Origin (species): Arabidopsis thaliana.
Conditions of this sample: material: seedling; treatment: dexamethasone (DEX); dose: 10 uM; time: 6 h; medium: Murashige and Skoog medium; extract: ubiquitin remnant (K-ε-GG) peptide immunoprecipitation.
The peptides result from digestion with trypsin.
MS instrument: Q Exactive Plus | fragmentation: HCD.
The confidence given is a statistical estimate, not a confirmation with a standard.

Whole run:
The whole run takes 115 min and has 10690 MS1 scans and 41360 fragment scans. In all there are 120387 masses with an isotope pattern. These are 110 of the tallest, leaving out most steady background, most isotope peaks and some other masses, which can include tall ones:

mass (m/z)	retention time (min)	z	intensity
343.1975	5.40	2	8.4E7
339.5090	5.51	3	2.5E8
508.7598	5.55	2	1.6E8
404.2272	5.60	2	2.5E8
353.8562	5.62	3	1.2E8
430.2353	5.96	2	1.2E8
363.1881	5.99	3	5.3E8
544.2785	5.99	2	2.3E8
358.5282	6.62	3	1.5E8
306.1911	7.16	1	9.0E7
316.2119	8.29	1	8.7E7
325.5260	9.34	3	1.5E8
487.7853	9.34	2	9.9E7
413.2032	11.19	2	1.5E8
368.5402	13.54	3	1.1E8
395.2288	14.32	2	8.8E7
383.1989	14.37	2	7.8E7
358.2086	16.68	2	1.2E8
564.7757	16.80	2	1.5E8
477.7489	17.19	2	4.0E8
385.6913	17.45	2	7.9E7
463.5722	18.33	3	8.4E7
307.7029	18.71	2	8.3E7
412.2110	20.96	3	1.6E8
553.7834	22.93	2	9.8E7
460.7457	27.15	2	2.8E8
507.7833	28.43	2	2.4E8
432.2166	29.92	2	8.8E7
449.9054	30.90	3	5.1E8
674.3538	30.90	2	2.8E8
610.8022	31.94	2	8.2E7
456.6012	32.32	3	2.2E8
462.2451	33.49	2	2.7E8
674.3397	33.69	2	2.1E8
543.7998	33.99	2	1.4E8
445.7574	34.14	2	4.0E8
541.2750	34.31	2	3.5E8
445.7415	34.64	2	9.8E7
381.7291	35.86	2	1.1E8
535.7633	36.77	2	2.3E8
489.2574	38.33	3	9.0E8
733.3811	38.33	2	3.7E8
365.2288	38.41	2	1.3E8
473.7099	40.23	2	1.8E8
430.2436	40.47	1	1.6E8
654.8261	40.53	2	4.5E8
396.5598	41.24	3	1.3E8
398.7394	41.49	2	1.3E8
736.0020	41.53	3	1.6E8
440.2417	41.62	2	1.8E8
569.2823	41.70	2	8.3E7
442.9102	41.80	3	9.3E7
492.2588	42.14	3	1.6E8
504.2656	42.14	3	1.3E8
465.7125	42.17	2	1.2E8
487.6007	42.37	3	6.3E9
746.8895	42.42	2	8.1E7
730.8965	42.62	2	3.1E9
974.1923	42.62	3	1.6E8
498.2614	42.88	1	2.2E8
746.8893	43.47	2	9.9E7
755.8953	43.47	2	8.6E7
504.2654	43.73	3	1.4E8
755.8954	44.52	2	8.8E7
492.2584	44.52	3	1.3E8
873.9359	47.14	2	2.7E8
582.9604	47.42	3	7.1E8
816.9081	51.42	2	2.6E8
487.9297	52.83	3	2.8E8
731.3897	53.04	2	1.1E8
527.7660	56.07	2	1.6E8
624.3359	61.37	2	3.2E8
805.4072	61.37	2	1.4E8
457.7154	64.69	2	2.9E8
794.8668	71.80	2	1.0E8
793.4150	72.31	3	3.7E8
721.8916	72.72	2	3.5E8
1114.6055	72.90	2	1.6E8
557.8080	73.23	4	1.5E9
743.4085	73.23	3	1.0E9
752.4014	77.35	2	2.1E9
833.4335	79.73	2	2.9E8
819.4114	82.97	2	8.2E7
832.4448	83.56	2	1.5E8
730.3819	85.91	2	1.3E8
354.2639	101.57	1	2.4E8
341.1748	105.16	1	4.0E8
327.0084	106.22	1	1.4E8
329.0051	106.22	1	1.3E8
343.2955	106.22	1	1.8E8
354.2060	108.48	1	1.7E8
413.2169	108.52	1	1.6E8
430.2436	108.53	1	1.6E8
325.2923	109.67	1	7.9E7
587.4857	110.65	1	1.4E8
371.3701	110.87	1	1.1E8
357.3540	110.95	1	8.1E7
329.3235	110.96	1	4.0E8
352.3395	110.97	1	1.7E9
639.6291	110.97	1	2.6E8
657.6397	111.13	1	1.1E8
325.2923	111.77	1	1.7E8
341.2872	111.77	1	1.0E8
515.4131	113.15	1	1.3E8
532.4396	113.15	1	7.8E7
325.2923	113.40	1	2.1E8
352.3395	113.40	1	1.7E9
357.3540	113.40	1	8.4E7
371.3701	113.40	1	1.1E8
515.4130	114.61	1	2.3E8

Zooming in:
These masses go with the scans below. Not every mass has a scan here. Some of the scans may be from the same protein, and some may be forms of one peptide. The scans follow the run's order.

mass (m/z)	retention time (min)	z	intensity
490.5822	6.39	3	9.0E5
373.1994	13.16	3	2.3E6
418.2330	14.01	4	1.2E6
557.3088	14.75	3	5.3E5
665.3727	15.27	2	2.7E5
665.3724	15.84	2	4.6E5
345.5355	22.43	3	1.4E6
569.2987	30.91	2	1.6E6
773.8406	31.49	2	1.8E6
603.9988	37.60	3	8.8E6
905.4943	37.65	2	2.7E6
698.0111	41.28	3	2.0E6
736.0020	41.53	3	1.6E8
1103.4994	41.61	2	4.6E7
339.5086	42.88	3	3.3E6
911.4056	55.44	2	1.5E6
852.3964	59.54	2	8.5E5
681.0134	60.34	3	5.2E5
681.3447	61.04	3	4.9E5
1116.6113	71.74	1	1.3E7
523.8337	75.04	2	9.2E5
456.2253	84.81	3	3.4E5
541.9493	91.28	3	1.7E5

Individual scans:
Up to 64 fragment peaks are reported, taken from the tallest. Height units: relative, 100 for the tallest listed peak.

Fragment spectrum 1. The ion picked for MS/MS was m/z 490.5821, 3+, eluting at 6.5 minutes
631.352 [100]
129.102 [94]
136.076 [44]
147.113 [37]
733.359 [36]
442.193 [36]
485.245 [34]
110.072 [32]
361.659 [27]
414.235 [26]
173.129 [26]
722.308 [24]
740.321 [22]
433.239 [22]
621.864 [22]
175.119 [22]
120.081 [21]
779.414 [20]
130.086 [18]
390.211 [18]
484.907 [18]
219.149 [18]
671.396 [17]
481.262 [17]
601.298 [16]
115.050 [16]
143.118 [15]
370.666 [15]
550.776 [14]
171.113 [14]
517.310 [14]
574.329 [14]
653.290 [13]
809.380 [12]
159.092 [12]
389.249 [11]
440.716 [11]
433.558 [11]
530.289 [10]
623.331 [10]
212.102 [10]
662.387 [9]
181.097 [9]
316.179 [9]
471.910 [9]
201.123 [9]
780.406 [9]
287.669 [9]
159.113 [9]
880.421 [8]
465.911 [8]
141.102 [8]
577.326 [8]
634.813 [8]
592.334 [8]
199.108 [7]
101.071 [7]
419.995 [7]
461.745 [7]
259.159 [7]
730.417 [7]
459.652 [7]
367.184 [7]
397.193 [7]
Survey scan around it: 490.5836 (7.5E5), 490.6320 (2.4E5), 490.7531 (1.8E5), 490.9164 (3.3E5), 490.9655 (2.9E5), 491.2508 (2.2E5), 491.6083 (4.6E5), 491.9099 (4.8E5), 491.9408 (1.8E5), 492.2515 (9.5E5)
Assigned peaks: [(101.07, "imm Q"), (129.10, "y1-H2O"), (130.09, "y1-NH3"), (147.11, "y1"), (171.11, "a2"), (181.10, "b2-H2O"), (199.11, "b2"), (259.16, "y4++"), (287.67, "y5++"), (316.18, "y6++"), (389.25, "y2"), (442.19, "b4"), (484.91, "prec-NH3+++"), (517.31, "y4"), (574.33, "y5"), (631.35, "y6"), (653.29, "b6"), (722.31, "b7-H2O"), (730.42, "y7"), (740.32, "b7")]
Best candidate: PTQDPNSVGGGAK[+114.0429]K, probability 99%
Protein: 26S proteasome non-ATPase regulatory subunit 2 homolog A (RPN1A, Q9SIV2)

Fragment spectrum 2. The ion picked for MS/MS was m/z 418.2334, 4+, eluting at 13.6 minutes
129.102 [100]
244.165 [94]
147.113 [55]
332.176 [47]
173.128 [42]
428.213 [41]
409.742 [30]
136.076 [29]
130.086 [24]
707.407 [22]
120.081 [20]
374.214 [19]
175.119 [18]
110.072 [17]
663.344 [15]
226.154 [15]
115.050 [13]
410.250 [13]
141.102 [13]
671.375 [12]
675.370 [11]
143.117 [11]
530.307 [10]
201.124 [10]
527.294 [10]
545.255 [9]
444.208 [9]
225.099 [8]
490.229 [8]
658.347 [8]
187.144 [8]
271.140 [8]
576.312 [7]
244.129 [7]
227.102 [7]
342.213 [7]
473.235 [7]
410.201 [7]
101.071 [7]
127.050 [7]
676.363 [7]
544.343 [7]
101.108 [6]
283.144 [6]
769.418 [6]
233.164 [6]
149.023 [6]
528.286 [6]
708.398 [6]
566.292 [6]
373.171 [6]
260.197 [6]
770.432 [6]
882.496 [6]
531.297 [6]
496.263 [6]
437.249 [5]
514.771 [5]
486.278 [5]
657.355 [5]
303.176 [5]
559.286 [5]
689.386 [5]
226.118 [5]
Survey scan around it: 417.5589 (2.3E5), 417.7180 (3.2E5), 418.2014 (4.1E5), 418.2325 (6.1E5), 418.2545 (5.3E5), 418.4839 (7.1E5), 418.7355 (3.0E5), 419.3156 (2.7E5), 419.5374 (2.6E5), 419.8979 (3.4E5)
Assigned peaks: [(101.11, "a1"), (129.10, "y1-H2O"), (130.09, "y1-NH3"), (147.11, "y1"), (226.12, "b2-H2O"), (226.15, "y2-H2O"), (227.10, "b2-NH3"), (244.13, "b2"), (244.17, "y2"), (373.17, "b3"), (428.21, "internal-PSKD"), (444.21, "b4"), (545.26, "b5"), (671.38, "y6"), (770.43, "y7")]
Best candidate: KDEATLK[+114.0429]VPSKDPK, probability 90% or KDEATLKVPSK[+114.0429]DPK, probability 5%
Protein: 26S proteasome non-ATPase regulatory subunit 2 homolog A (RPN1A, Q9SIV2)

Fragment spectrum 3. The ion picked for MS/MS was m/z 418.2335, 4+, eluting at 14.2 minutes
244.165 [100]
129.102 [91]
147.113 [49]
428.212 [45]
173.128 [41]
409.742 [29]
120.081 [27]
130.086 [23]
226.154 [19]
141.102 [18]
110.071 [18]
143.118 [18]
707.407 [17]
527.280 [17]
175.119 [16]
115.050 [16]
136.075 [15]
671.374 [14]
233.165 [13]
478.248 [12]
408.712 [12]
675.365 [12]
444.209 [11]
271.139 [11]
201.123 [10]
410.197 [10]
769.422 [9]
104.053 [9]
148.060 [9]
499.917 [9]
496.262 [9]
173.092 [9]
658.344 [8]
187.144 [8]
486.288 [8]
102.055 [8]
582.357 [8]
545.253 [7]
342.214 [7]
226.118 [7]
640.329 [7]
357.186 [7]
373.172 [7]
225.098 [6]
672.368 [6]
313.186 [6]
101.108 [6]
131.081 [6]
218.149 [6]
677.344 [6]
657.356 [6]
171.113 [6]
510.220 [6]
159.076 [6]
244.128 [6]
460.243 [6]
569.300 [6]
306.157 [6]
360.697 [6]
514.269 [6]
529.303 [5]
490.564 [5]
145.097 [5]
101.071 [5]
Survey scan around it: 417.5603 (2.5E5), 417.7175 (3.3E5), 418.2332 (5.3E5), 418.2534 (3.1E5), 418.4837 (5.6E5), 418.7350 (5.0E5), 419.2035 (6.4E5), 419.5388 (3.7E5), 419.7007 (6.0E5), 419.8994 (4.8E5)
Same precursor as scan 2. Recurring here: that scan's b2, b3, b4, b5, y1, y2 and y6.
Assigned peaks: [(101.11, "a1"), (102.06, "imm E"), (129.10, "y1-H2O"), (130.09, "y1-NH3"), (147.11, "y1"), (226.12, "b2-H2O"), (226.15, "y2-H2O"), (244.13, "b2"), (244.17, "y2"), (313.19, "internal-PSK"), (373.17, "b3"), (428.21, "internal-PSKD"), (444.21, "b4"), (545.25, "b5"), (640.33, "b6-H2O"), (658.34, "b6"), (671.37, "y6")]
Best candidate: KDEATLK[+114.0429]VPSKDPK, probability 80% or KDEATLKVPSK[+114.0429]DPK, probability 20%
Protein: 26S proteasome non-ATPase regulatory subunit 2 homolog A (RPN1A, Q9SIV2)

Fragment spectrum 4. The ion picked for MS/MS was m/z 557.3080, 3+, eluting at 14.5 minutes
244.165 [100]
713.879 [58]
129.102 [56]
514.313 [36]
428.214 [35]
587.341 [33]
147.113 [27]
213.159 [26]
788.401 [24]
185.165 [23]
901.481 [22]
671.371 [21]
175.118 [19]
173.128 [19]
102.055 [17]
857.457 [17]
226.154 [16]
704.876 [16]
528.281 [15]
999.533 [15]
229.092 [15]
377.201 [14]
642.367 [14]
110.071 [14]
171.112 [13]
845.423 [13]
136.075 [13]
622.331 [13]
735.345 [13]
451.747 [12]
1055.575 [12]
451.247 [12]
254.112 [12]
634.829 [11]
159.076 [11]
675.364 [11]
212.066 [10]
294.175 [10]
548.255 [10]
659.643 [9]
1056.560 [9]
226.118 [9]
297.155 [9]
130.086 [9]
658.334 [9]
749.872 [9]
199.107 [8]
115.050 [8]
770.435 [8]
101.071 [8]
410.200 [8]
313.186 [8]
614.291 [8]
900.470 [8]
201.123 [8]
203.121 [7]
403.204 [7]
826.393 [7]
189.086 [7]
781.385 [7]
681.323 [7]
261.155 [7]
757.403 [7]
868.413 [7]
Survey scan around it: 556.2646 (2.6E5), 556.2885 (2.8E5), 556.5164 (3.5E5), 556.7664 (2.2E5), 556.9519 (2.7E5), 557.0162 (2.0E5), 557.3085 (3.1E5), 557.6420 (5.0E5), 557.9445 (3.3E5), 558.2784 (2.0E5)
Same neutral mass as scan 2, in a different charge state. Recurring here: scan 2's y1, y2, y6 and y7.
Assigned peaks: [(102.06, "imm E"), (129.10, "y1-H2O"), (130.09, "y1-NH3"), (147.11, "y1"), (226.12, "b2-H2O"), (226.15, "y2-H2O"), (244.17, "y2"), (313.19, "internal-PSK"), (428.21, "internal-PSKD"), (658.33, "b6"), (671.37, "y6"), (704.88, "b12-H2O++"), (713.88, "b12++"), (770.44, "y7"), (900.47, "b7"), (999.53, "b8")]
Best candidate: KDEATLK[+114.0429]VPSKDPK, probability 80% or K[+114.0429]DEATLKVPSKDPK, probability 10%
Protein: 26S proteasome non-ATPase regulatory subunit 2 homolog A (RPN1A, Q9SIV2)

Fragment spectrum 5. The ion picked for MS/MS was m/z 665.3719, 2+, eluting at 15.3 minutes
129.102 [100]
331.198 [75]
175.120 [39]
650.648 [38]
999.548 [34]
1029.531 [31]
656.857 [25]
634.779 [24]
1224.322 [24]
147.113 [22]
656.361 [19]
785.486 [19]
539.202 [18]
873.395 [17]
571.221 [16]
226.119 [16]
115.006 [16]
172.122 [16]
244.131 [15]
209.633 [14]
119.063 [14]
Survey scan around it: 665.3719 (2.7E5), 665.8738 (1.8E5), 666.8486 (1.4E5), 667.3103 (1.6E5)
Relative to scan 2, this peptide measures about 340.18 Da lighter. Shared peaks include that scan's b2 and y1. Moved by the same mass: scan 2's y6 to 331.20 (y3 here).
Assigned peaks: [(129.10, "y1-H2O"), (147.11, "y1"), (226.12, "b2-H2O"), (244.13, "b2"), (331.20, "y3"), (656.86, "prec-NH3++"), (785.49, "y6"), (999.55, "b8")]
Best candidate: KDEATLK[+114.0429]VPSK, probability 90%
Protein: 26S proteasome non-ATPase regulatory subunit 2 homolog A (RPN1A, Q9SIV2)

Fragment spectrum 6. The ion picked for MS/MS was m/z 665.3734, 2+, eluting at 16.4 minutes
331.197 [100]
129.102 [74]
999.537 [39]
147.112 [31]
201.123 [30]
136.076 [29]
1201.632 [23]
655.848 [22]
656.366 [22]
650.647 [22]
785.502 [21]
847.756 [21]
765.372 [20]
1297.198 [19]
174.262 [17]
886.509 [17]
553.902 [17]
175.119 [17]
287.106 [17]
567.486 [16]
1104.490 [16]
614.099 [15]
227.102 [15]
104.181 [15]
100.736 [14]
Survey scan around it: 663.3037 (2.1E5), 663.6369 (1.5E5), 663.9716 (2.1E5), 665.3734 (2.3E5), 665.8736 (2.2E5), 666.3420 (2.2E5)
Same precursor as scan 5. The peaks in common include that scan's b8, y1, y3 and y6.
Assigned peaks: [(129.10, "y1-H2O"), (147.11, "y1"), (227.10, "b2-NH3"), (331.20, "y3"), (656.37, "prec-H2O++"), (785.50, "y6"), (999.54, "b8"), (1201.63, "y10")]
Best candidate: KDEATLK[+114.0429]VPSK, probability 90%
Protein: 26S proteasome non-ATPase regulatory subunit 2 homolog A (RPN1A, Q9SIV2)

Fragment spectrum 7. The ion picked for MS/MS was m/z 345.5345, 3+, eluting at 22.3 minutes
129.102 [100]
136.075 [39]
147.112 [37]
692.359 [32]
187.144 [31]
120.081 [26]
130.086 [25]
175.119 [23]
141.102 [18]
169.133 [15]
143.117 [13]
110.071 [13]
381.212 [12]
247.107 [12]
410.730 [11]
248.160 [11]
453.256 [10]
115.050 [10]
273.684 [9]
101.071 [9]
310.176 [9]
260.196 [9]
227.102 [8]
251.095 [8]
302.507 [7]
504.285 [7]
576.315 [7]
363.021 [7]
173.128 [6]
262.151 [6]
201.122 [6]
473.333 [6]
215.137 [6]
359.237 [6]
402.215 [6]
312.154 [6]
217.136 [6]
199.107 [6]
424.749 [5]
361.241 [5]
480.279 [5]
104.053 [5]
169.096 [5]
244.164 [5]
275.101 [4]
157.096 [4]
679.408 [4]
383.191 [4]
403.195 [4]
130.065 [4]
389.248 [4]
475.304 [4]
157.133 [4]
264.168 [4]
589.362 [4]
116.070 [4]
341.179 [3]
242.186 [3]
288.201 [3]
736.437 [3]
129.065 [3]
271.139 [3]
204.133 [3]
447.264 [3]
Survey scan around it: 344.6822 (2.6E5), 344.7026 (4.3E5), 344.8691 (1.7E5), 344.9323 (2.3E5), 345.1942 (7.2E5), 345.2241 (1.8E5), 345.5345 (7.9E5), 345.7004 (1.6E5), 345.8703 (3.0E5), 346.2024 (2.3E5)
Assigned peaks: [(129.10, "y1-H2O"), (130.09, "y1-NH3"), (136.08, "imm Y"), (147.11, "y1"), (187.14, "a2"), (215.14, "b2"), (310.18, "y2"), (312.15, "internal-PDV"), (341.18, "internal-KPD"), (381.21, "y3"), (383.19, "internal-PDVA"), (402.22, "y7-NH3++"), (410.73, "y7++"), (480.28, "y4"), (692.36, "y6")]
Best candidate: TIKPDVAYK, probability 99%
Protein: Glyoxylate/hydroxypyruvate reductase A HPR2 (HPR2, Q9CA90)

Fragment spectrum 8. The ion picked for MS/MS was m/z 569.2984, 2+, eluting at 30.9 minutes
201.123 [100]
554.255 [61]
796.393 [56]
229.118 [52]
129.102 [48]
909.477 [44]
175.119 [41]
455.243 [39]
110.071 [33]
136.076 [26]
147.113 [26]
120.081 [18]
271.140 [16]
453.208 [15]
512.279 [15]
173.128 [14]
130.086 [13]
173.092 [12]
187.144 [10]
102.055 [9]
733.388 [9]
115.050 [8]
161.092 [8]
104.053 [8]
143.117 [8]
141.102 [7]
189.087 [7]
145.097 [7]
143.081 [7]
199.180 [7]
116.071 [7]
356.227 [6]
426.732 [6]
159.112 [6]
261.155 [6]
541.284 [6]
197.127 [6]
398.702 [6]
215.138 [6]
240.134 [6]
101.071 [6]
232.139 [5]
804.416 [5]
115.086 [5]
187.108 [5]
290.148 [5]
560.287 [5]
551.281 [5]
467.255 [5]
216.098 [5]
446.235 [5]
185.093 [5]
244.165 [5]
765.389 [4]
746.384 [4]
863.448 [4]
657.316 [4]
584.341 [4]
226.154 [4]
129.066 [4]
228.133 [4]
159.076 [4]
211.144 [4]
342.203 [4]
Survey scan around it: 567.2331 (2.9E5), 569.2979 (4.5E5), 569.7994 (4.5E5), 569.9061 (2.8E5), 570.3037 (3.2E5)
Assigned peaks: [(136.08, "imm Y"), (175.12, "y1"), (201.12, "a2"), (229.12, "b2"), (290.15, "y2"), (342.20, "b3"), (356.23, "internal-LK[+114.0429]"), (398.70, "y5++"), (446.24, "y6-H2O++"), (453.21, "y3"), (455.24, "y6++"), (554.26, "y4"), (584.34, "b4"), (796.39, "y5"), (909.48, "y6")]
Best candidate: DILK[+114.0429]TYDR, probability 99%
Protein: Cytochrome P450 71A22 (CYP71A22, Q9STL1)

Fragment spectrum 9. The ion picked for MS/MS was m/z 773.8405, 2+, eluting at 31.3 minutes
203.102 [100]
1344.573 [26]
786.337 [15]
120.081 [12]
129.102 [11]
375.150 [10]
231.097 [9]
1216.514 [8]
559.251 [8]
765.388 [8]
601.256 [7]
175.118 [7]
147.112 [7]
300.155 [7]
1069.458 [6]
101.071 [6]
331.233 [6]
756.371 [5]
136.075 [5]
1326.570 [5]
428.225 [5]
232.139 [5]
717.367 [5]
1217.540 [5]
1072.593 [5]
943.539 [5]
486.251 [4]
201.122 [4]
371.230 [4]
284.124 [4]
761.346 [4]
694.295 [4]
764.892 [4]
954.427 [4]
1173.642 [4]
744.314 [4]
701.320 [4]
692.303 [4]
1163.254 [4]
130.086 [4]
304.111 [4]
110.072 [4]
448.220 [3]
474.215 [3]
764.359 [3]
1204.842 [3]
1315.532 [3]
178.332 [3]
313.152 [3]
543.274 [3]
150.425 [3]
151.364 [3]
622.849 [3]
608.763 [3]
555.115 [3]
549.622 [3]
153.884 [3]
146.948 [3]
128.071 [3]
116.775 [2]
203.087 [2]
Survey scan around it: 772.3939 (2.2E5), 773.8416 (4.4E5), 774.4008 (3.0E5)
Assigned peaks: [(101.07, "imm Q"), (120.08, "imm F"), (203.10, "y2"), (284.12, "internal-PAD"), (313.15, "y3-H2O"), (428.23, "internal-K[+114.0429]GGA"), (559.25, "internal-PADFQ"), (601.26, "b5"), (608.76, "b12++"), (744.31, "y7-NH3"), (761.35, "y7"), (786.34, "b8"), (954.43, "b10"), (1069.46, "b11"), (1216.51, "b12"), (1326.57, "b13-H2O"), (1344.57, "b13")]
Best candidate: GGDEK[+114.0429]GGAPADFQPS, probability 75%
Protein: Small ribosomal subunit protein eS10z (RPS10A, Q9SW09), if the peptide is right

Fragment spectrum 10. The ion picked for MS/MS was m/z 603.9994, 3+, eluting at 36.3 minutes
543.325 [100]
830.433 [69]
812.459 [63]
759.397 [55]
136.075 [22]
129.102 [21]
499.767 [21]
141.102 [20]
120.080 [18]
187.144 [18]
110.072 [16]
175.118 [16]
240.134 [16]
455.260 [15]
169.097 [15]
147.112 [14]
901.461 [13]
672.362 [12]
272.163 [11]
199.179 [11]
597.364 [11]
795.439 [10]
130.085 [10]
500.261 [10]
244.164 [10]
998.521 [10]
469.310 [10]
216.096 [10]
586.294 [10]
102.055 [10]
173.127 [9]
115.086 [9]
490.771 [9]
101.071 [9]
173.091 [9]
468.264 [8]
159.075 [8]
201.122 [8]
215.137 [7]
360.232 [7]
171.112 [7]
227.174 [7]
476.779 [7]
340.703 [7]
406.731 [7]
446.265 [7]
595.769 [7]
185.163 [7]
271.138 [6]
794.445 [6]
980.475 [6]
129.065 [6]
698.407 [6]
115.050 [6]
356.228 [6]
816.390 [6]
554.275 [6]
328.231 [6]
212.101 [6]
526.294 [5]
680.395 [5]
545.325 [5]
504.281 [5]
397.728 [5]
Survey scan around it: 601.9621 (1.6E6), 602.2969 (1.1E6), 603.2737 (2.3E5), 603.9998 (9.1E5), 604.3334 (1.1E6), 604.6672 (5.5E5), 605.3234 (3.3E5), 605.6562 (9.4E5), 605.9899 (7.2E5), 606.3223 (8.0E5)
Assigned peaks: [(101.07, "internal-GA-CO"), (102.06, "imm E"), (129.07, "internal-GA"), (141.10, "internal-PA-CO"), (159.08, "internal-AS"), (169.10, "internal-PA"), (171.11, "internal-IG"), (173.09, "internal-AT"), (175.12, "y1"), (187.14, "internal-TI-CO"), (199.18, "internal-II-CO"), (212.10, "internal-NP"), (215.14, "internal-TI"), (216.10, "internal-TN"), (227.17, "internal-II"), (240.13, "internal-PAA"), (272.16, "y5++"), (328.23, "a2"), (340.70, "b6-H2O++"), (356.23, "b2"), (397.73, "b7-H2O++"), (406.73, "b7++"), (446.27, "y4"), (455.26, "b8++"), (469.31, "b3"), (490.77, "b9++"), (499.77, "y10++"), (526.29, "b10++"), (543.33, "y5"), (597.36, "b5"), (672.36, "y6"), (680.40, "b6-H2O"), (698.41, "b6"), (759.40, "y7"), (794.45, "b7-H2O"), (795.44, "b7-NH3"), (812.46, "b7"), (830.43, "y8"), (901.46, "y9"), (998.52, "y10")]
Best candidate: K[+114.0429]IIGATNPAASEPGTIR, probability 99%
Protein: Nucleoside diphosphate kinase 1 (NDK1, P39207)

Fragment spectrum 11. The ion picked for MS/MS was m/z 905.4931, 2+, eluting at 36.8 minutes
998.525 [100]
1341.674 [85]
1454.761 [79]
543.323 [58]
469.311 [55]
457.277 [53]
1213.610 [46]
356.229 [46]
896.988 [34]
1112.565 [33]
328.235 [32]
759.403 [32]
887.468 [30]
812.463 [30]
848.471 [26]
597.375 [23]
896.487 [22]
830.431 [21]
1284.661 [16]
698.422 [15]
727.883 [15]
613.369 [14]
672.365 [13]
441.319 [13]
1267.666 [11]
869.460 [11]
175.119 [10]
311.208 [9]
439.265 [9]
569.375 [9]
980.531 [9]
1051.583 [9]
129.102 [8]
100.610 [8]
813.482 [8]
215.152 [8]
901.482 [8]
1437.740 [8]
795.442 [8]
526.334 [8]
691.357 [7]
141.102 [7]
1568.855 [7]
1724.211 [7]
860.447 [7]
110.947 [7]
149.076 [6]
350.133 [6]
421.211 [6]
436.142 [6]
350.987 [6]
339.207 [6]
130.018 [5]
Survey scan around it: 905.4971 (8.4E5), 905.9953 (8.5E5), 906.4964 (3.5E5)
The same neutral mass as scan 10, in a different charge state. Recurring here: scan 10's b7, y1, y5, y6, y7, y8, y9 and y10.
Assigned peaks: [(175.12, "y1"), (215.15, "a1"), (328.24, "a2"), (339.21, "b2-NH3"), (356.23, "b2"), (441.32, "a3"), (469.31, "b3"), (526.33, "b4"), (543.32, "y5"), (569.38, "a5"), (597.38, "b5"), (672.37, "y6"), (698.42, "b6"), (727.88, "y15++"), (759.40, "y7"), (795.44, "b7-NH3"), (812.46, "b7"), (830.43, "y8"), (896.49, "prec-H2O++"), (896.99, "prec-NH3++"), (901.48, "y9"), (980.53, "y10-H2O"), (998.53, "y10"), (1051.58, "b10"), (1112.57, "y11"), (1213.61, "y12"), (1267.67, "b12"), (1284.66, "y13"), (1341.67, "y14"), (1437.74, "y15-NH3"), (1454.76, "y15")]
Best candidate: K[+114.0429]IIGATNPAASEPGTIR, probability 99%
Protein: Nucleoside diphosphate kinase 1 (NDK1, P39207)

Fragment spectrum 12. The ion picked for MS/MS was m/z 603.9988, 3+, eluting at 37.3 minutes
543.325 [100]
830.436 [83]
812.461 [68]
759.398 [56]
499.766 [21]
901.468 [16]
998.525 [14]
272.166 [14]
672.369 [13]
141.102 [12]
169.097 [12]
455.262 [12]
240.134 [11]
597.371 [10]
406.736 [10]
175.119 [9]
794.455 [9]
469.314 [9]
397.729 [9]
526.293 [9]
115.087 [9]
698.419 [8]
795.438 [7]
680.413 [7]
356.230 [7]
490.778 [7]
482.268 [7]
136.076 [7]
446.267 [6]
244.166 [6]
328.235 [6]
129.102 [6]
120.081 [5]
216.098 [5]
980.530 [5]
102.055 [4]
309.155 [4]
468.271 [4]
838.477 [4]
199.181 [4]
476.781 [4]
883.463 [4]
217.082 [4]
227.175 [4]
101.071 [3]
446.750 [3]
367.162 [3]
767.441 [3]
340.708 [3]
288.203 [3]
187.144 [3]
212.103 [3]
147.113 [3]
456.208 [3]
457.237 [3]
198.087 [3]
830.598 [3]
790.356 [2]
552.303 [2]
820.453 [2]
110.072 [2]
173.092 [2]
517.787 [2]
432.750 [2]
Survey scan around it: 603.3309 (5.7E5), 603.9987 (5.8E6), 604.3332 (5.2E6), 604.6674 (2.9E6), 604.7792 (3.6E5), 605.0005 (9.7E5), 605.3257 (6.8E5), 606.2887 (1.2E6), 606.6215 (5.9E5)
Same precursor as scan 10. Recurring here: that scan's y5, y5++, y6, y7, y8, y9, y10 and y10++.
Assigned peaks: [(102.06, "imm E"), (141.10, "internal-PA-CO"), (169.10, "internal-PA"), (173.09, "internal-AT"), (175.12, "y1"), (198.09, "internal-TN-H2O"), (199.18, "internal-II-CO"), (212.10, "internal-NP"), (216.10, "internal-TN"), (217.08, "internal-SE"), (227.18, "internal-II"), (240.13, "internal-PAA"), (272.17, "y5++"), (288.20, "y2"), (328.24, "a2"), (340.71, "b6-H2O++"), (356.23, "b2"), (397.73, "b7-H2O++"), (406.74, "b7++"), (446.27, "y4"), (446.75, "b8-NH3++"), (455.26, "b8++"), (456.21, "internal-PAASE"), (469.31, "b3"), (482.27, "b9-NH3++"), (490.78, "b9++"), (499.77, "y10++"), (517.79, "b10-NH3++"), (526.29, "b10++"), (543.33, "y5"), (597.37, "b5"), (672.37, "y6"), (680.41, "b6-H2O"), (698.42, "b6"), (759.40, "y7"), (794.46, "b7-H2O"), (795.44, "b7-NH3"), (812.46, "b7"), (830.44, "y8"), (883.46, "y9-H2O"), (901.47, "y9"), (998.53, "y10")]
Best candidate: K[+114.0429]IIGATNPAASEPGTIR, probability 99%
Protein: Nucleoside diphosphate kinase 1 (NDK1, P39207)

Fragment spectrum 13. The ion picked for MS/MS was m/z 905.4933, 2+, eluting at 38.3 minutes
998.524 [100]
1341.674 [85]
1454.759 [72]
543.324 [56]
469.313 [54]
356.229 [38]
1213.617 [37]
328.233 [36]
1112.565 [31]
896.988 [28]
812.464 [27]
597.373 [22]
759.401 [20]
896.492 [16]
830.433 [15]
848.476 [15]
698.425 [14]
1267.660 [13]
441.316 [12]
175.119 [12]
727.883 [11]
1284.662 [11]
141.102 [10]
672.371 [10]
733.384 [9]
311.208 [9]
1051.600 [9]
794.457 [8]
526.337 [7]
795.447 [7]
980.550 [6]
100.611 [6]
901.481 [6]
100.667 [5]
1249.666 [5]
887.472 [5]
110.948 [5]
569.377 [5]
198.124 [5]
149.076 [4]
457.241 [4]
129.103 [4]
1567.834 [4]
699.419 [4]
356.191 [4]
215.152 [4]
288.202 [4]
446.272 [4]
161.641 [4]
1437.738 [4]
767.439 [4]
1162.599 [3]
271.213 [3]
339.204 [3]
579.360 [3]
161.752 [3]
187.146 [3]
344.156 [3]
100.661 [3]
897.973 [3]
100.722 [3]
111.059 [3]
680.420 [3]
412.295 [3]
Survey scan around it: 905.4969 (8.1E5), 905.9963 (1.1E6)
The same precursor as scan 11. Shared peaks include that scan's y9, y10, y11, y12, y13, y14, y15 and y15++.
Assigned peaks: [(175.12, "y1"), (215.15, "a1"), (288.20, "y2"), (328.23, "a2"), (339.20, "b2-NH3"), (344.16, "internal-GATN"), (356.23, "b2"), (441.32, "a3"), (446.27, "y4"), (469.31, "b3"), (526.34, "b4"), (543.32, "y5"), (569.38, "a5"), (579.36, "b5-H2O"), (597.37, "b5"), (672.37, "y6"), (698.43, "b6"), (727.88, "y15++"), (759.40, "y7"), (794.46, "b7-H2O"), (795.45, "b7-NH3"), (812.46, "b7"), (830.43, "y8"), (896.49, "prec-H2O++"), (896.99, "prec-NH3++"), (901.48, "y9"), (980.55, "b9"), (998.52, "y10"), (1051.60, "b10"), (1112.57, "y11"), (1213.62, "y12"), (1249.67, "b12-H2O"), (1267.66, "b12"), (1284.66, "y13"), (1341.67, "y14"), (1437.74, "y15-NH3"), (1454.76, "y15"), (1567.83, "y16")]
Best candidate: K[+114.0429]IIGATNPAASEPGTIR, probability 99%
Protein: Nucleoside diphosphate kinase 1 (NDK1, P39207)

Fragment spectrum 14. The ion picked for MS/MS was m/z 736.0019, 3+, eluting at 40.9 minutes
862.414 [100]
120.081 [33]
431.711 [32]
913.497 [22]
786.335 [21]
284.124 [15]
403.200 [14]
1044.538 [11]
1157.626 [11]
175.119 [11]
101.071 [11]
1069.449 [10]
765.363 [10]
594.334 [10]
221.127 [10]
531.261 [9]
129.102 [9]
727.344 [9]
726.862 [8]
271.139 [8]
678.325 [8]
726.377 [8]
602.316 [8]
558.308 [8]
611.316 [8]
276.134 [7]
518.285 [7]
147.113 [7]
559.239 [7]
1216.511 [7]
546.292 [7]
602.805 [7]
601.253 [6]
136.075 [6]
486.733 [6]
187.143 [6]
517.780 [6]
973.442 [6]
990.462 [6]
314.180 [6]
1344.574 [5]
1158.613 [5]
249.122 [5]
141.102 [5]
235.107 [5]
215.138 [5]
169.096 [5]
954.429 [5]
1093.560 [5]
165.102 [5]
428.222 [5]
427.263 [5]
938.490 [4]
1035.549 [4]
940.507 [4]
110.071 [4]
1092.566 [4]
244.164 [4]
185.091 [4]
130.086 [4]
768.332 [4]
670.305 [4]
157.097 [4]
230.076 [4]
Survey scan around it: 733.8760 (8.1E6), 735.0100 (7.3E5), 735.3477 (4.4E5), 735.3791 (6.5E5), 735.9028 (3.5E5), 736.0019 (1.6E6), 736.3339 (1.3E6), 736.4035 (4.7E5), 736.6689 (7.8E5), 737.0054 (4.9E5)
Assigned peaks: [(101.07, "imm Q"), (120.08, "imm F"), (141.10, "internal-AP-CO"), (157.10, "internal-PS-CO"), (169.10, "internal-AP"), (175.12, "y1"), (185.09, "internal-PS"), (230.08, "b3"), (235.11, "internal-SF"), (276.13, "internal-FQ"), (284.12, "internal-PAD"), (403.20, "y5"), (428.22, "internal-K[+114.0429]GGA"), (431.71, "y9++"), (486.73, "y10-H2O++"), (531.26, "y6"), (601.25, "b5"), (678.33, "y7"), (765.36, "y8"), (768.33, "b8-H2O"), (786.34, "b8"), (862.41, "y9"), (954.43, "b10"), (973.44, "y10-NH3"), (990.46, "y10"), (1069.45, "b11"), (1216.51, "b12"), (1344.57, "b13")]
Best candidate: GGDEK[+114.0429]GGAPADFQPSFQGGGGR, probability 99%
Protein: Small ribosomal subunit protein eS10z (RPS10A, Q9SW09)

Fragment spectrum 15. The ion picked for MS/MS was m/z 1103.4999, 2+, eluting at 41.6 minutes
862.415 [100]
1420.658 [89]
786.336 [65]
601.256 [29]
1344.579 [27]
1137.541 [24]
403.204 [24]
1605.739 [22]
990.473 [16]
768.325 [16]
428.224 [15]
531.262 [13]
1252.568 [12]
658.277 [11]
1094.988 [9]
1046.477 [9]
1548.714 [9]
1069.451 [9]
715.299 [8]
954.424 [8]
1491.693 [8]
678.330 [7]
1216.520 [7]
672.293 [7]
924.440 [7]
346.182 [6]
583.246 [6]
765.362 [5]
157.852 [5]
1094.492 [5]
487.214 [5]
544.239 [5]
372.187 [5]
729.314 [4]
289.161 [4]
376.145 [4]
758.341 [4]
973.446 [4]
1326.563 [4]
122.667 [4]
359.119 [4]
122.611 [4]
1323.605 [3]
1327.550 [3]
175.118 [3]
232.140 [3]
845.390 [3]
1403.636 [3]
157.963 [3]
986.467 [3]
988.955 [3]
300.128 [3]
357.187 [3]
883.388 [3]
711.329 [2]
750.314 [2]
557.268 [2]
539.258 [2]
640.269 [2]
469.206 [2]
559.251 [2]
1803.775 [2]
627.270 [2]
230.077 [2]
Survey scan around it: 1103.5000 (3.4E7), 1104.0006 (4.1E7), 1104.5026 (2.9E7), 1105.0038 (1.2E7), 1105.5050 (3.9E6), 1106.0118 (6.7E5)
Same neutral mass as scan 14, at another charge. Recurring here: that scan's b13, y1, y5, y6, y7, y8, y9 and y10.
Assigned peaks: [(175.12, "y1"), (230.08, "b3"), (232.14, "y2"), (289.16, "y3"), (300.13, "internal-QGGG"), (346.18, "y4"), (357.19, "internal-K[+114.0429]GG"), (359.12, "b4"), (372.19, "internal-EK[+114.0429]"), (403.20, "y5"), (428.22, "internal-K[+114.0429]GGA"), (469.21, "internal-DEK[+114.0429]-H2O"), (487.21, "internal-DEK[+114.0429]"), (531.26, "y6"), (544.24, "internal-GDEK[+114.0429]"), (559.25, "internal-PADFQ"), (583.25, "b5-H2O"), (601.26, "b5"), (640.27, "b6-H2O"), (658.28, "b6"), (678.33, "y7"), (715.30, "b7"), (758.34, "a8"), (765.36, "y8"), (768.33, "b8-H2O"), (786.34, "b8"), (845.39, "y9-NH3"), (862.42, "y9"), (883.39, "b9"), (924.44, "y18++"), (954.42, "b10"), (973.45, "y10-NH3"), (988.96, "y19++"), (990.47, "y10"), (1046.48, "y20++"), (1069.45, "b11"), (1094.49, "prec-H2O++"), (1094.99, "prec-NH3++"), (1137.54, "y11"), (1216.52, "b12"), (1252.57, "y12"), (1323.61, "y13"), (1326.56, "b13-H2O"), (1327.55, "b13-NH3"), (1344.58, "b13"), (1403.64, "y14-NH3"), (1420.66, "y14"), (1491.69, "y15"), (1548.71, "y16"), (1605.74, "y17"), (1803.78, "b17")]
Best candidate: GGDEK[+114.0429]GGAPADFQPSFQGGGGR, probability 99%
Protein: Small ribosomal subunit protein eS10z (RPS10A, Q9SW09)

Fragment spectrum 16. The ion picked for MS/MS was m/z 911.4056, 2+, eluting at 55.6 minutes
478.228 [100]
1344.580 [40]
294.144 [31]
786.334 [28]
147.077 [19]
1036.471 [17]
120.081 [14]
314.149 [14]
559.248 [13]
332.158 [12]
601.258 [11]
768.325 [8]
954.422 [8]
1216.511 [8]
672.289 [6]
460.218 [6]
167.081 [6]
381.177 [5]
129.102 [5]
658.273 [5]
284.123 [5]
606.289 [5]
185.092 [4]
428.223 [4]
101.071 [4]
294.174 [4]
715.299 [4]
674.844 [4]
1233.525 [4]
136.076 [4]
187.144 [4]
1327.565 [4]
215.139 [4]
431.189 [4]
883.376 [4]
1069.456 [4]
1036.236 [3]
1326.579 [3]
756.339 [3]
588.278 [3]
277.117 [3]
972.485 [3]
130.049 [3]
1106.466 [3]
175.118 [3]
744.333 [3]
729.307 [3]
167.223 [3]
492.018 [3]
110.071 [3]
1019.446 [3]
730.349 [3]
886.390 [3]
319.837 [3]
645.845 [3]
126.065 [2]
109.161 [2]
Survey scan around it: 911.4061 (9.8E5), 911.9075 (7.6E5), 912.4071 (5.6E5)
Against scan 14, the neutral mass is about 384.19 Da lighter. The peaks in common include that scan's b5, b8, b10, b11, b12 and b13. Moved by the same mass: scan 14's y6 to 147.08 (y1 here), y7 to 294.14 (y2 here), y8 to 381.18 (y3 here), y9 to 478.23 (y4 here), y10 to 606.29 (y5 here).
Assigned peaks: [(101.07, "imm Q"), (120.08, "imm F"), (130.05, "y1-NH3"), (147.08, "y1"), (167.08, "internal-PS-H2O"), (185.09, "internal-PS"), (277.12, "y2-NH3"), (284.12, "internal-PAD"), (294.14, "y2"), (314.15, "internal-PSF-H2O"), (332.16, "internal-PSF"), (381.18, "y3"), (428.22, "internal-K[+114.0429]GGA"), (431.19, "internal-PADF"), (460.22, "y4-H2O"), (478.23, "y4"), (559.25, "internal-PADFQ"), (588.28, "y5-H2O"), (601.26, "b5"), (606.29, "y5"), (658.27, "b6"), (715.30, "b7"), (768.33, "b8-H2O"), (786.33, "b8"), (883.38, "b9"), (954.42, "b10"), (1019.45, "y9-NH3"), (1036.47, "y9"), (1069.46, "b11"), (1216.51, "b12"), (1326.58, "b13-H2O"), (1327.57, "b13-NH3"), (1344.58, "b13")]
Best candidate: GGDEK[+114.0429]GGAPADFQPSFQ, probability 99%
Protein: Small ribosomal subunit protein eS10z (RPS10A, Q9SW09)

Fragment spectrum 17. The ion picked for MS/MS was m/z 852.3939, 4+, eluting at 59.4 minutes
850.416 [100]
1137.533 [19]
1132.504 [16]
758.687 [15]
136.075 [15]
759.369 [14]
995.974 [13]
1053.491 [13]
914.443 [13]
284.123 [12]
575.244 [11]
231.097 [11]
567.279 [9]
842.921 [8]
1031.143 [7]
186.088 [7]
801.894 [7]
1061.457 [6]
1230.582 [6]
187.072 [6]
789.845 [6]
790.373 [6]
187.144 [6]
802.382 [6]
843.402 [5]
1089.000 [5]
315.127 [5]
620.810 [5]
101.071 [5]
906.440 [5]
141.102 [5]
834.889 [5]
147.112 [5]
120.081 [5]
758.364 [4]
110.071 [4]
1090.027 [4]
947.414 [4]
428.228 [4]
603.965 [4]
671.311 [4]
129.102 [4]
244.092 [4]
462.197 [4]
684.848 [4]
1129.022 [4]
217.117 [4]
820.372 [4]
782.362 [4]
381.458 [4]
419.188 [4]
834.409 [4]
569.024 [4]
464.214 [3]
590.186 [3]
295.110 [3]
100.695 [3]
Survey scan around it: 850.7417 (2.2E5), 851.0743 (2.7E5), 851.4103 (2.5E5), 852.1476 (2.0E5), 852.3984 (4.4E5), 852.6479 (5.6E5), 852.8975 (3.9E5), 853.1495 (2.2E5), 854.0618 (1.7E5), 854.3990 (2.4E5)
Assigned peaks: nothing assigned
Best candidate: unidentified

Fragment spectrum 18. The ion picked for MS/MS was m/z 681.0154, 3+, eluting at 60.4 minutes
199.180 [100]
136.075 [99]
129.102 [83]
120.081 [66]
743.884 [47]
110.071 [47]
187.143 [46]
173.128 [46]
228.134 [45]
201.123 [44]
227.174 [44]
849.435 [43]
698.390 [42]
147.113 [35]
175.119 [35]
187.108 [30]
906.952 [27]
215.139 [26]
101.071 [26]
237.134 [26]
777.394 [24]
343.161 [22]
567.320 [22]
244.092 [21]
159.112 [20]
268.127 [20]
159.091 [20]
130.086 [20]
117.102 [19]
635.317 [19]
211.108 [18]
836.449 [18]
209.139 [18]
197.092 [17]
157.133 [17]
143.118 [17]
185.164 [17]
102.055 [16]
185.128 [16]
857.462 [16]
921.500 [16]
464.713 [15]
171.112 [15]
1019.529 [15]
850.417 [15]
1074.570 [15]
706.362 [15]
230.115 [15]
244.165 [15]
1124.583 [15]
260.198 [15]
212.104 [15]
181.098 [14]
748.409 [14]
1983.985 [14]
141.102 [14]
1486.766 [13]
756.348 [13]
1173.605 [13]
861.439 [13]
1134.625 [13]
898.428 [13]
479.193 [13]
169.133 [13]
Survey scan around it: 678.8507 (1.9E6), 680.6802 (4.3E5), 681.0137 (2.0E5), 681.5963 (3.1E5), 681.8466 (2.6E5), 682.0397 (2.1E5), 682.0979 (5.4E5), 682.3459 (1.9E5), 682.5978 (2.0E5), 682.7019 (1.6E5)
Assigned peaks: [(101.07, "imm Q"), (102.06, "imm E"), (175.12, "y1"), (211.11, "b2-NH3"), (228.13, "b2"), (343.16, "b3"), (635.32, "y5"), (743.88, "y12++"), (777.39, "y7"), (849.44, "y14++"), (898.43, "y15-NH3++"), (906.95, "y15++"), (1019.53, "y8"), (1486.77, "y12")]
Best candidate: VQDPNPELQK[+114.0429]AALESMR at M+1, probability 99%
Protein: 26S proteasome non-ATPase regulatory subunit 2 homolog A (RPN1A, Q9SIV2)

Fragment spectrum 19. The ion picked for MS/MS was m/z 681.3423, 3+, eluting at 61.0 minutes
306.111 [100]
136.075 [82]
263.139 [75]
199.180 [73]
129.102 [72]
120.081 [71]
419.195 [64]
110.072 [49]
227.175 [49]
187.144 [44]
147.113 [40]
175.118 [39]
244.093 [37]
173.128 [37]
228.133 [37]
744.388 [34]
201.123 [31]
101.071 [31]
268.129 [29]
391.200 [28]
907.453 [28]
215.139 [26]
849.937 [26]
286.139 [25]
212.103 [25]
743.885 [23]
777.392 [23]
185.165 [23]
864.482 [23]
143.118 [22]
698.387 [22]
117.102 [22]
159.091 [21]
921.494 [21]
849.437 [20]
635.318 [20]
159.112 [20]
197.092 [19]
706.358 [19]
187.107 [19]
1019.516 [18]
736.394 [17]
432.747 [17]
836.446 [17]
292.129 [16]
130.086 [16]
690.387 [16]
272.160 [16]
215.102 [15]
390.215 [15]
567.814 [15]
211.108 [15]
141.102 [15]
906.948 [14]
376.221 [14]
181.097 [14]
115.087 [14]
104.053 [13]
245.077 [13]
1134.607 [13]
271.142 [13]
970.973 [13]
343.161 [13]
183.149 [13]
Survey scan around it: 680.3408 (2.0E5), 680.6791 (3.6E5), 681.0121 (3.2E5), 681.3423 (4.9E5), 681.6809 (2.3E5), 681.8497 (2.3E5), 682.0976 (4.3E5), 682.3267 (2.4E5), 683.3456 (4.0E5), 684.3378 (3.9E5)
Assigned peaks: [(101.07, "imm Q"), (104.05, "imm M"), (175.12, "y1"), (211.11, "b2-NH3"), (228.13, "b2"), (343.16, "b3"), (635.32, "y5"), (706.36, "y6"), (743.89, "y12++"), (744.39, "y12++ 13C"), (777.39, "y7"), (849.44, "y14++"), (849.94, "y14++ 13C"), (906.95, "y15++"), (907.45, "y15++ 13C"), (970.97, "y16++")]
Best candidate: VQDPNPELQK[+114.0429]AALESMR at M+2, probability 80% or VQDPN[+0.9840]PELQK[+114.0429]AALESMR at M+1, probability 10%
Protein: 26S proteasome non-ATPase regulatory subunit 2 homolog A (RPN1A, Q9SIV2)

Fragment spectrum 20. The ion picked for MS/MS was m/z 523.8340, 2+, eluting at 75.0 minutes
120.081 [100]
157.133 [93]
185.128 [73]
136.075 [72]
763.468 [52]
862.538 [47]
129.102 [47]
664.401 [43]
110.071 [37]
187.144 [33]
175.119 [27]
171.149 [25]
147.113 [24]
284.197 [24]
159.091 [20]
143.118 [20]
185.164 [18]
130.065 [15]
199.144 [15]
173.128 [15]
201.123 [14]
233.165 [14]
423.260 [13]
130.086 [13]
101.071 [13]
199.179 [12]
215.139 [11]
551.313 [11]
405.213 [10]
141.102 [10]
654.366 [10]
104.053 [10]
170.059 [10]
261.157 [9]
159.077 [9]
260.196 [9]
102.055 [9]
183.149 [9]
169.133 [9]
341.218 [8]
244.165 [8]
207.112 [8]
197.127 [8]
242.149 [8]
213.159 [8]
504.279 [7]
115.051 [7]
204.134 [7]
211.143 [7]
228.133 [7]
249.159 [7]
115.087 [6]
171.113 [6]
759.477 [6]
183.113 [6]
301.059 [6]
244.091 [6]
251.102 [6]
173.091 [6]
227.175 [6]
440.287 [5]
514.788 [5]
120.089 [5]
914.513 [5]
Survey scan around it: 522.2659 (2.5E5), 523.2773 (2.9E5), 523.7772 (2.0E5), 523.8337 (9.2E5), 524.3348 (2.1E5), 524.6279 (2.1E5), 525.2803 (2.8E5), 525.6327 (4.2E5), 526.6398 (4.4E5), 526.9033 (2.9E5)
Assigned peaks: [(101.07, "imm Q"), (129.10, "y1-H2O"), (130.09, "y1-NH3"), (136.08, "imm Y"), (147.11, "y1"), (157.13, "a2"), (171.15, "internal-VV-CO"), (185.13, "b2"), (185.16, "internal-LV-CO"), (199.14, "internal-VV"), (213.16, "internal-LV"), (242.15, "internal-IQ"), (260.20, "y2"), (284.20, "b3"), (341.22, "internal-VIQ"), (405.21, "internal-IQY"), (423.26, "y3"), (440.29, "internal-VVIQ"), (504.28, "internal-VIQY"), (551.31, "y4"), (664.40, "y5"), (763.47, "y6"), (862.54, "y7")]
Best candidate: ALVVIQYLK, probability 99%
Protein: Villin-3 (VLN3, O81645)

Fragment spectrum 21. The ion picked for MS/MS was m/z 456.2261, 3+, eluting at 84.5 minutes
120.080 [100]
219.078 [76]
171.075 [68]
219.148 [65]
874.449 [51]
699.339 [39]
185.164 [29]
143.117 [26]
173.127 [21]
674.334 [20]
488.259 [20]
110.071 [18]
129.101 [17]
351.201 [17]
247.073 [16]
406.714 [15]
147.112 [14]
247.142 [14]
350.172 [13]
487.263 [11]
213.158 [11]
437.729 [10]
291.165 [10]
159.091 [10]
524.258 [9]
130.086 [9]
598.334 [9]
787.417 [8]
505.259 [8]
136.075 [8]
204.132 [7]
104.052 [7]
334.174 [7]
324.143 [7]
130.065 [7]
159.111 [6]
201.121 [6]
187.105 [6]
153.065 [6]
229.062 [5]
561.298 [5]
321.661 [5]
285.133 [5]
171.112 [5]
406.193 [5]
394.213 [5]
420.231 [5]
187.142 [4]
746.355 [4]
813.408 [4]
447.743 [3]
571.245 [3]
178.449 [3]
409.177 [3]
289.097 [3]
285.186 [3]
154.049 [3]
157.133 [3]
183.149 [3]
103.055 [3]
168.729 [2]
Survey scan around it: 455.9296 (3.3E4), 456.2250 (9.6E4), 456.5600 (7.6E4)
Assigned peaks: [(104.05, "imm M"), (110.07, "imm H"), (120.08, "imm F"), (129.10, "y1-H2O"), (130.09, "y1-NH3"), (147.11, "y1"), (159.09, "imm W"), (173.13, "internal-SL-CO"), (187.11, "y2-NH3"), (201.12, "internal-SL"), (204.13, "y2"), (219.08, "a2"), (219.15, "internal-FV-CO"), (229.06, "b2-H2O"), (247.07, "b2"), (247.14, "internal-FV"), (285.13, "internal-HF"), (324.14, "internal-WH"), (334.17, "y3-NH3"), (351.20, "y3"), (394.21, "y6++"), (437.73, "y7++"), (487.26, "y8++"), (488.26, "y4"), (524.26, "internal-SLWH"), (674.33, "y5"), (787.42, "y6"), (874.45, "y7")]
Best candidate: DMFVSLWHFGK, probability 99%
Protein: Cytosolic sulfotransferase 12 (SOT12, P52839)

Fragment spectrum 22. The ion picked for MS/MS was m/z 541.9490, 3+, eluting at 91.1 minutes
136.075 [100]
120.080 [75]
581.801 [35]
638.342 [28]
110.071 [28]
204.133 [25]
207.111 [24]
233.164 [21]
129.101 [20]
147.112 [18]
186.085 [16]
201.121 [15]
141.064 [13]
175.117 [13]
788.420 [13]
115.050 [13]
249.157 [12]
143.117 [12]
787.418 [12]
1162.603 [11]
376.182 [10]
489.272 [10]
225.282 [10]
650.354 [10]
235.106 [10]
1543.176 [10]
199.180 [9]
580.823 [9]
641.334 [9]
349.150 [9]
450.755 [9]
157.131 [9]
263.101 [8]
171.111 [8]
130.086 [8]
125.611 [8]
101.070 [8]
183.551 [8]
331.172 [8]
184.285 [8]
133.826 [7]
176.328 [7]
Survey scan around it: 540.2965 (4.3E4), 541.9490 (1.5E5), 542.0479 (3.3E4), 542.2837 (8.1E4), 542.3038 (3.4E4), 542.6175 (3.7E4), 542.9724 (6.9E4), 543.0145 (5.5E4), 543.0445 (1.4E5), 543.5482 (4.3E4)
Assigned peaks: [(110.07, "imm H"), (115.05, "b2"), (120.08, "imm F"), (129.10, "y1-H2O"), (130.09, "y1-NH3"), (136.08, "imm Y"), (143.12, "internal-IG-CO"), (147.11, "y1"), (171.11, "internal-IG"), (186.09, "b3"), (204.13, "y2"), (207.11, "internal-AY-CO"), (235.11, "internal-AY"), (263.10, "internal-FD"), (349.15, "b4"), (376.18, "internal-LFD"), (450.76, "y7++"), (581.80, "y9++"), (638.34, "y10++"), (650.35, "y5"), (787.42, "y6"), (1162.60, "y9")]
Best candidate: GGAYLFDIHFWIGK, probability 99%
Protein: Villin-3 (VLN3, O81645) (or a close relative)

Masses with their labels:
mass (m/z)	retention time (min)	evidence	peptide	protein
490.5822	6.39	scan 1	PTQDPNSVGGGAK[+114.0429]K	RPN1A
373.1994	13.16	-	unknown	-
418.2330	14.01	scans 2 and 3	KDEATLK[+114.0429]VPSKDPK (site uncertain)	RPN1A
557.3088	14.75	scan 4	KDEATLK[+114.0429]VPSKDPK (site uncertain)	RPN1A
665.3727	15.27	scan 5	KDEATLK[+114.0429]VPSK	RPN1A
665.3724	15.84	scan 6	KDEATLK[+114.0429]VPSK	RPN1A
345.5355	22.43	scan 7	TIKPDVAYK	HPR2
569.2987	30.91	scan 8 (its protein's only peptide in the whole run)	DILK[+114.0429]TYDR	CYP71A22 (rests on one peptide)
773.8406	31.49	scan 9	GGDEK[+114.0429]GGAPADFQPS (uncertain)	RPS10A, if the peptide is right
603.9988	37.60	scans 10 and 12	K[+114.0429]IIGATNPAASEPGTIR	NDK1
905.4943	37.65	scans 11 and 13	K[+114.0429]IIGATNPAASEPGTIR	NDK1
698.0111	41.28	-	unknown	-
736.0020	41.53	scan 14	GGDEK[+114.0429]GGAPADFQPSFQGGGGR	RPS10A
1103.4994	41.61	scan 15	GGDEK[+114.0429]GGAPADFQPSFQGGGGR	RPS10A
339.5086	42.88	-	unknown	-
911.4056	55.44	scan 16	GGDEK[+114.0429]GGAPADFQPSFQ	RPS10A
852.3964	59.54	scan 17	unknown	-
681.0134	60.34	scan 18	VQDPNPELQK[+114.0429]AALESMR at M+1	RPN1A
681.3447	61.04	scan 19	VQDPNPELQK[+114.0429]AALESMR at M+2 (uncertain)	RPN1A
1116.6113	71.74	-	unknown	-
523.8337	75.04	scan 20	ALVVIQYLK	VLN3
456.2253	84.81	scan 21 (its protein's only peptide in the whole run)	DMFVSLWHFGK	SOT12 (rests on one peptide)
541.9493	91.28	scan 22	GGAYLFDIHFWIGK	VLN3 (or a close relative)

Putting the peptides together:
- Scans 1, 2, 3, 4, 5, 6, 18 and 19: 4 peptides of 26S proteasome non-ATPase regulatory subunit 2 homolog A (RPN1A, Q9SIV2). These scans cover residues 3-29 and 57-73 of its 891 residues.
- Scans 14, 15 and 16: 2 peptides of Small ribosomal subunit protein eS10z (RPS10A, Q9SW09). These scans cover residues 135-156 of its 177 residues. Scan 9 may belong here too.
- Scans 20 and 22: 2 peptides of Villin-3 (VLN3, O81645). These scans cover residues 58-71 and 192-200 of its 965 residues. 1 of the peptides could also come from a close relative.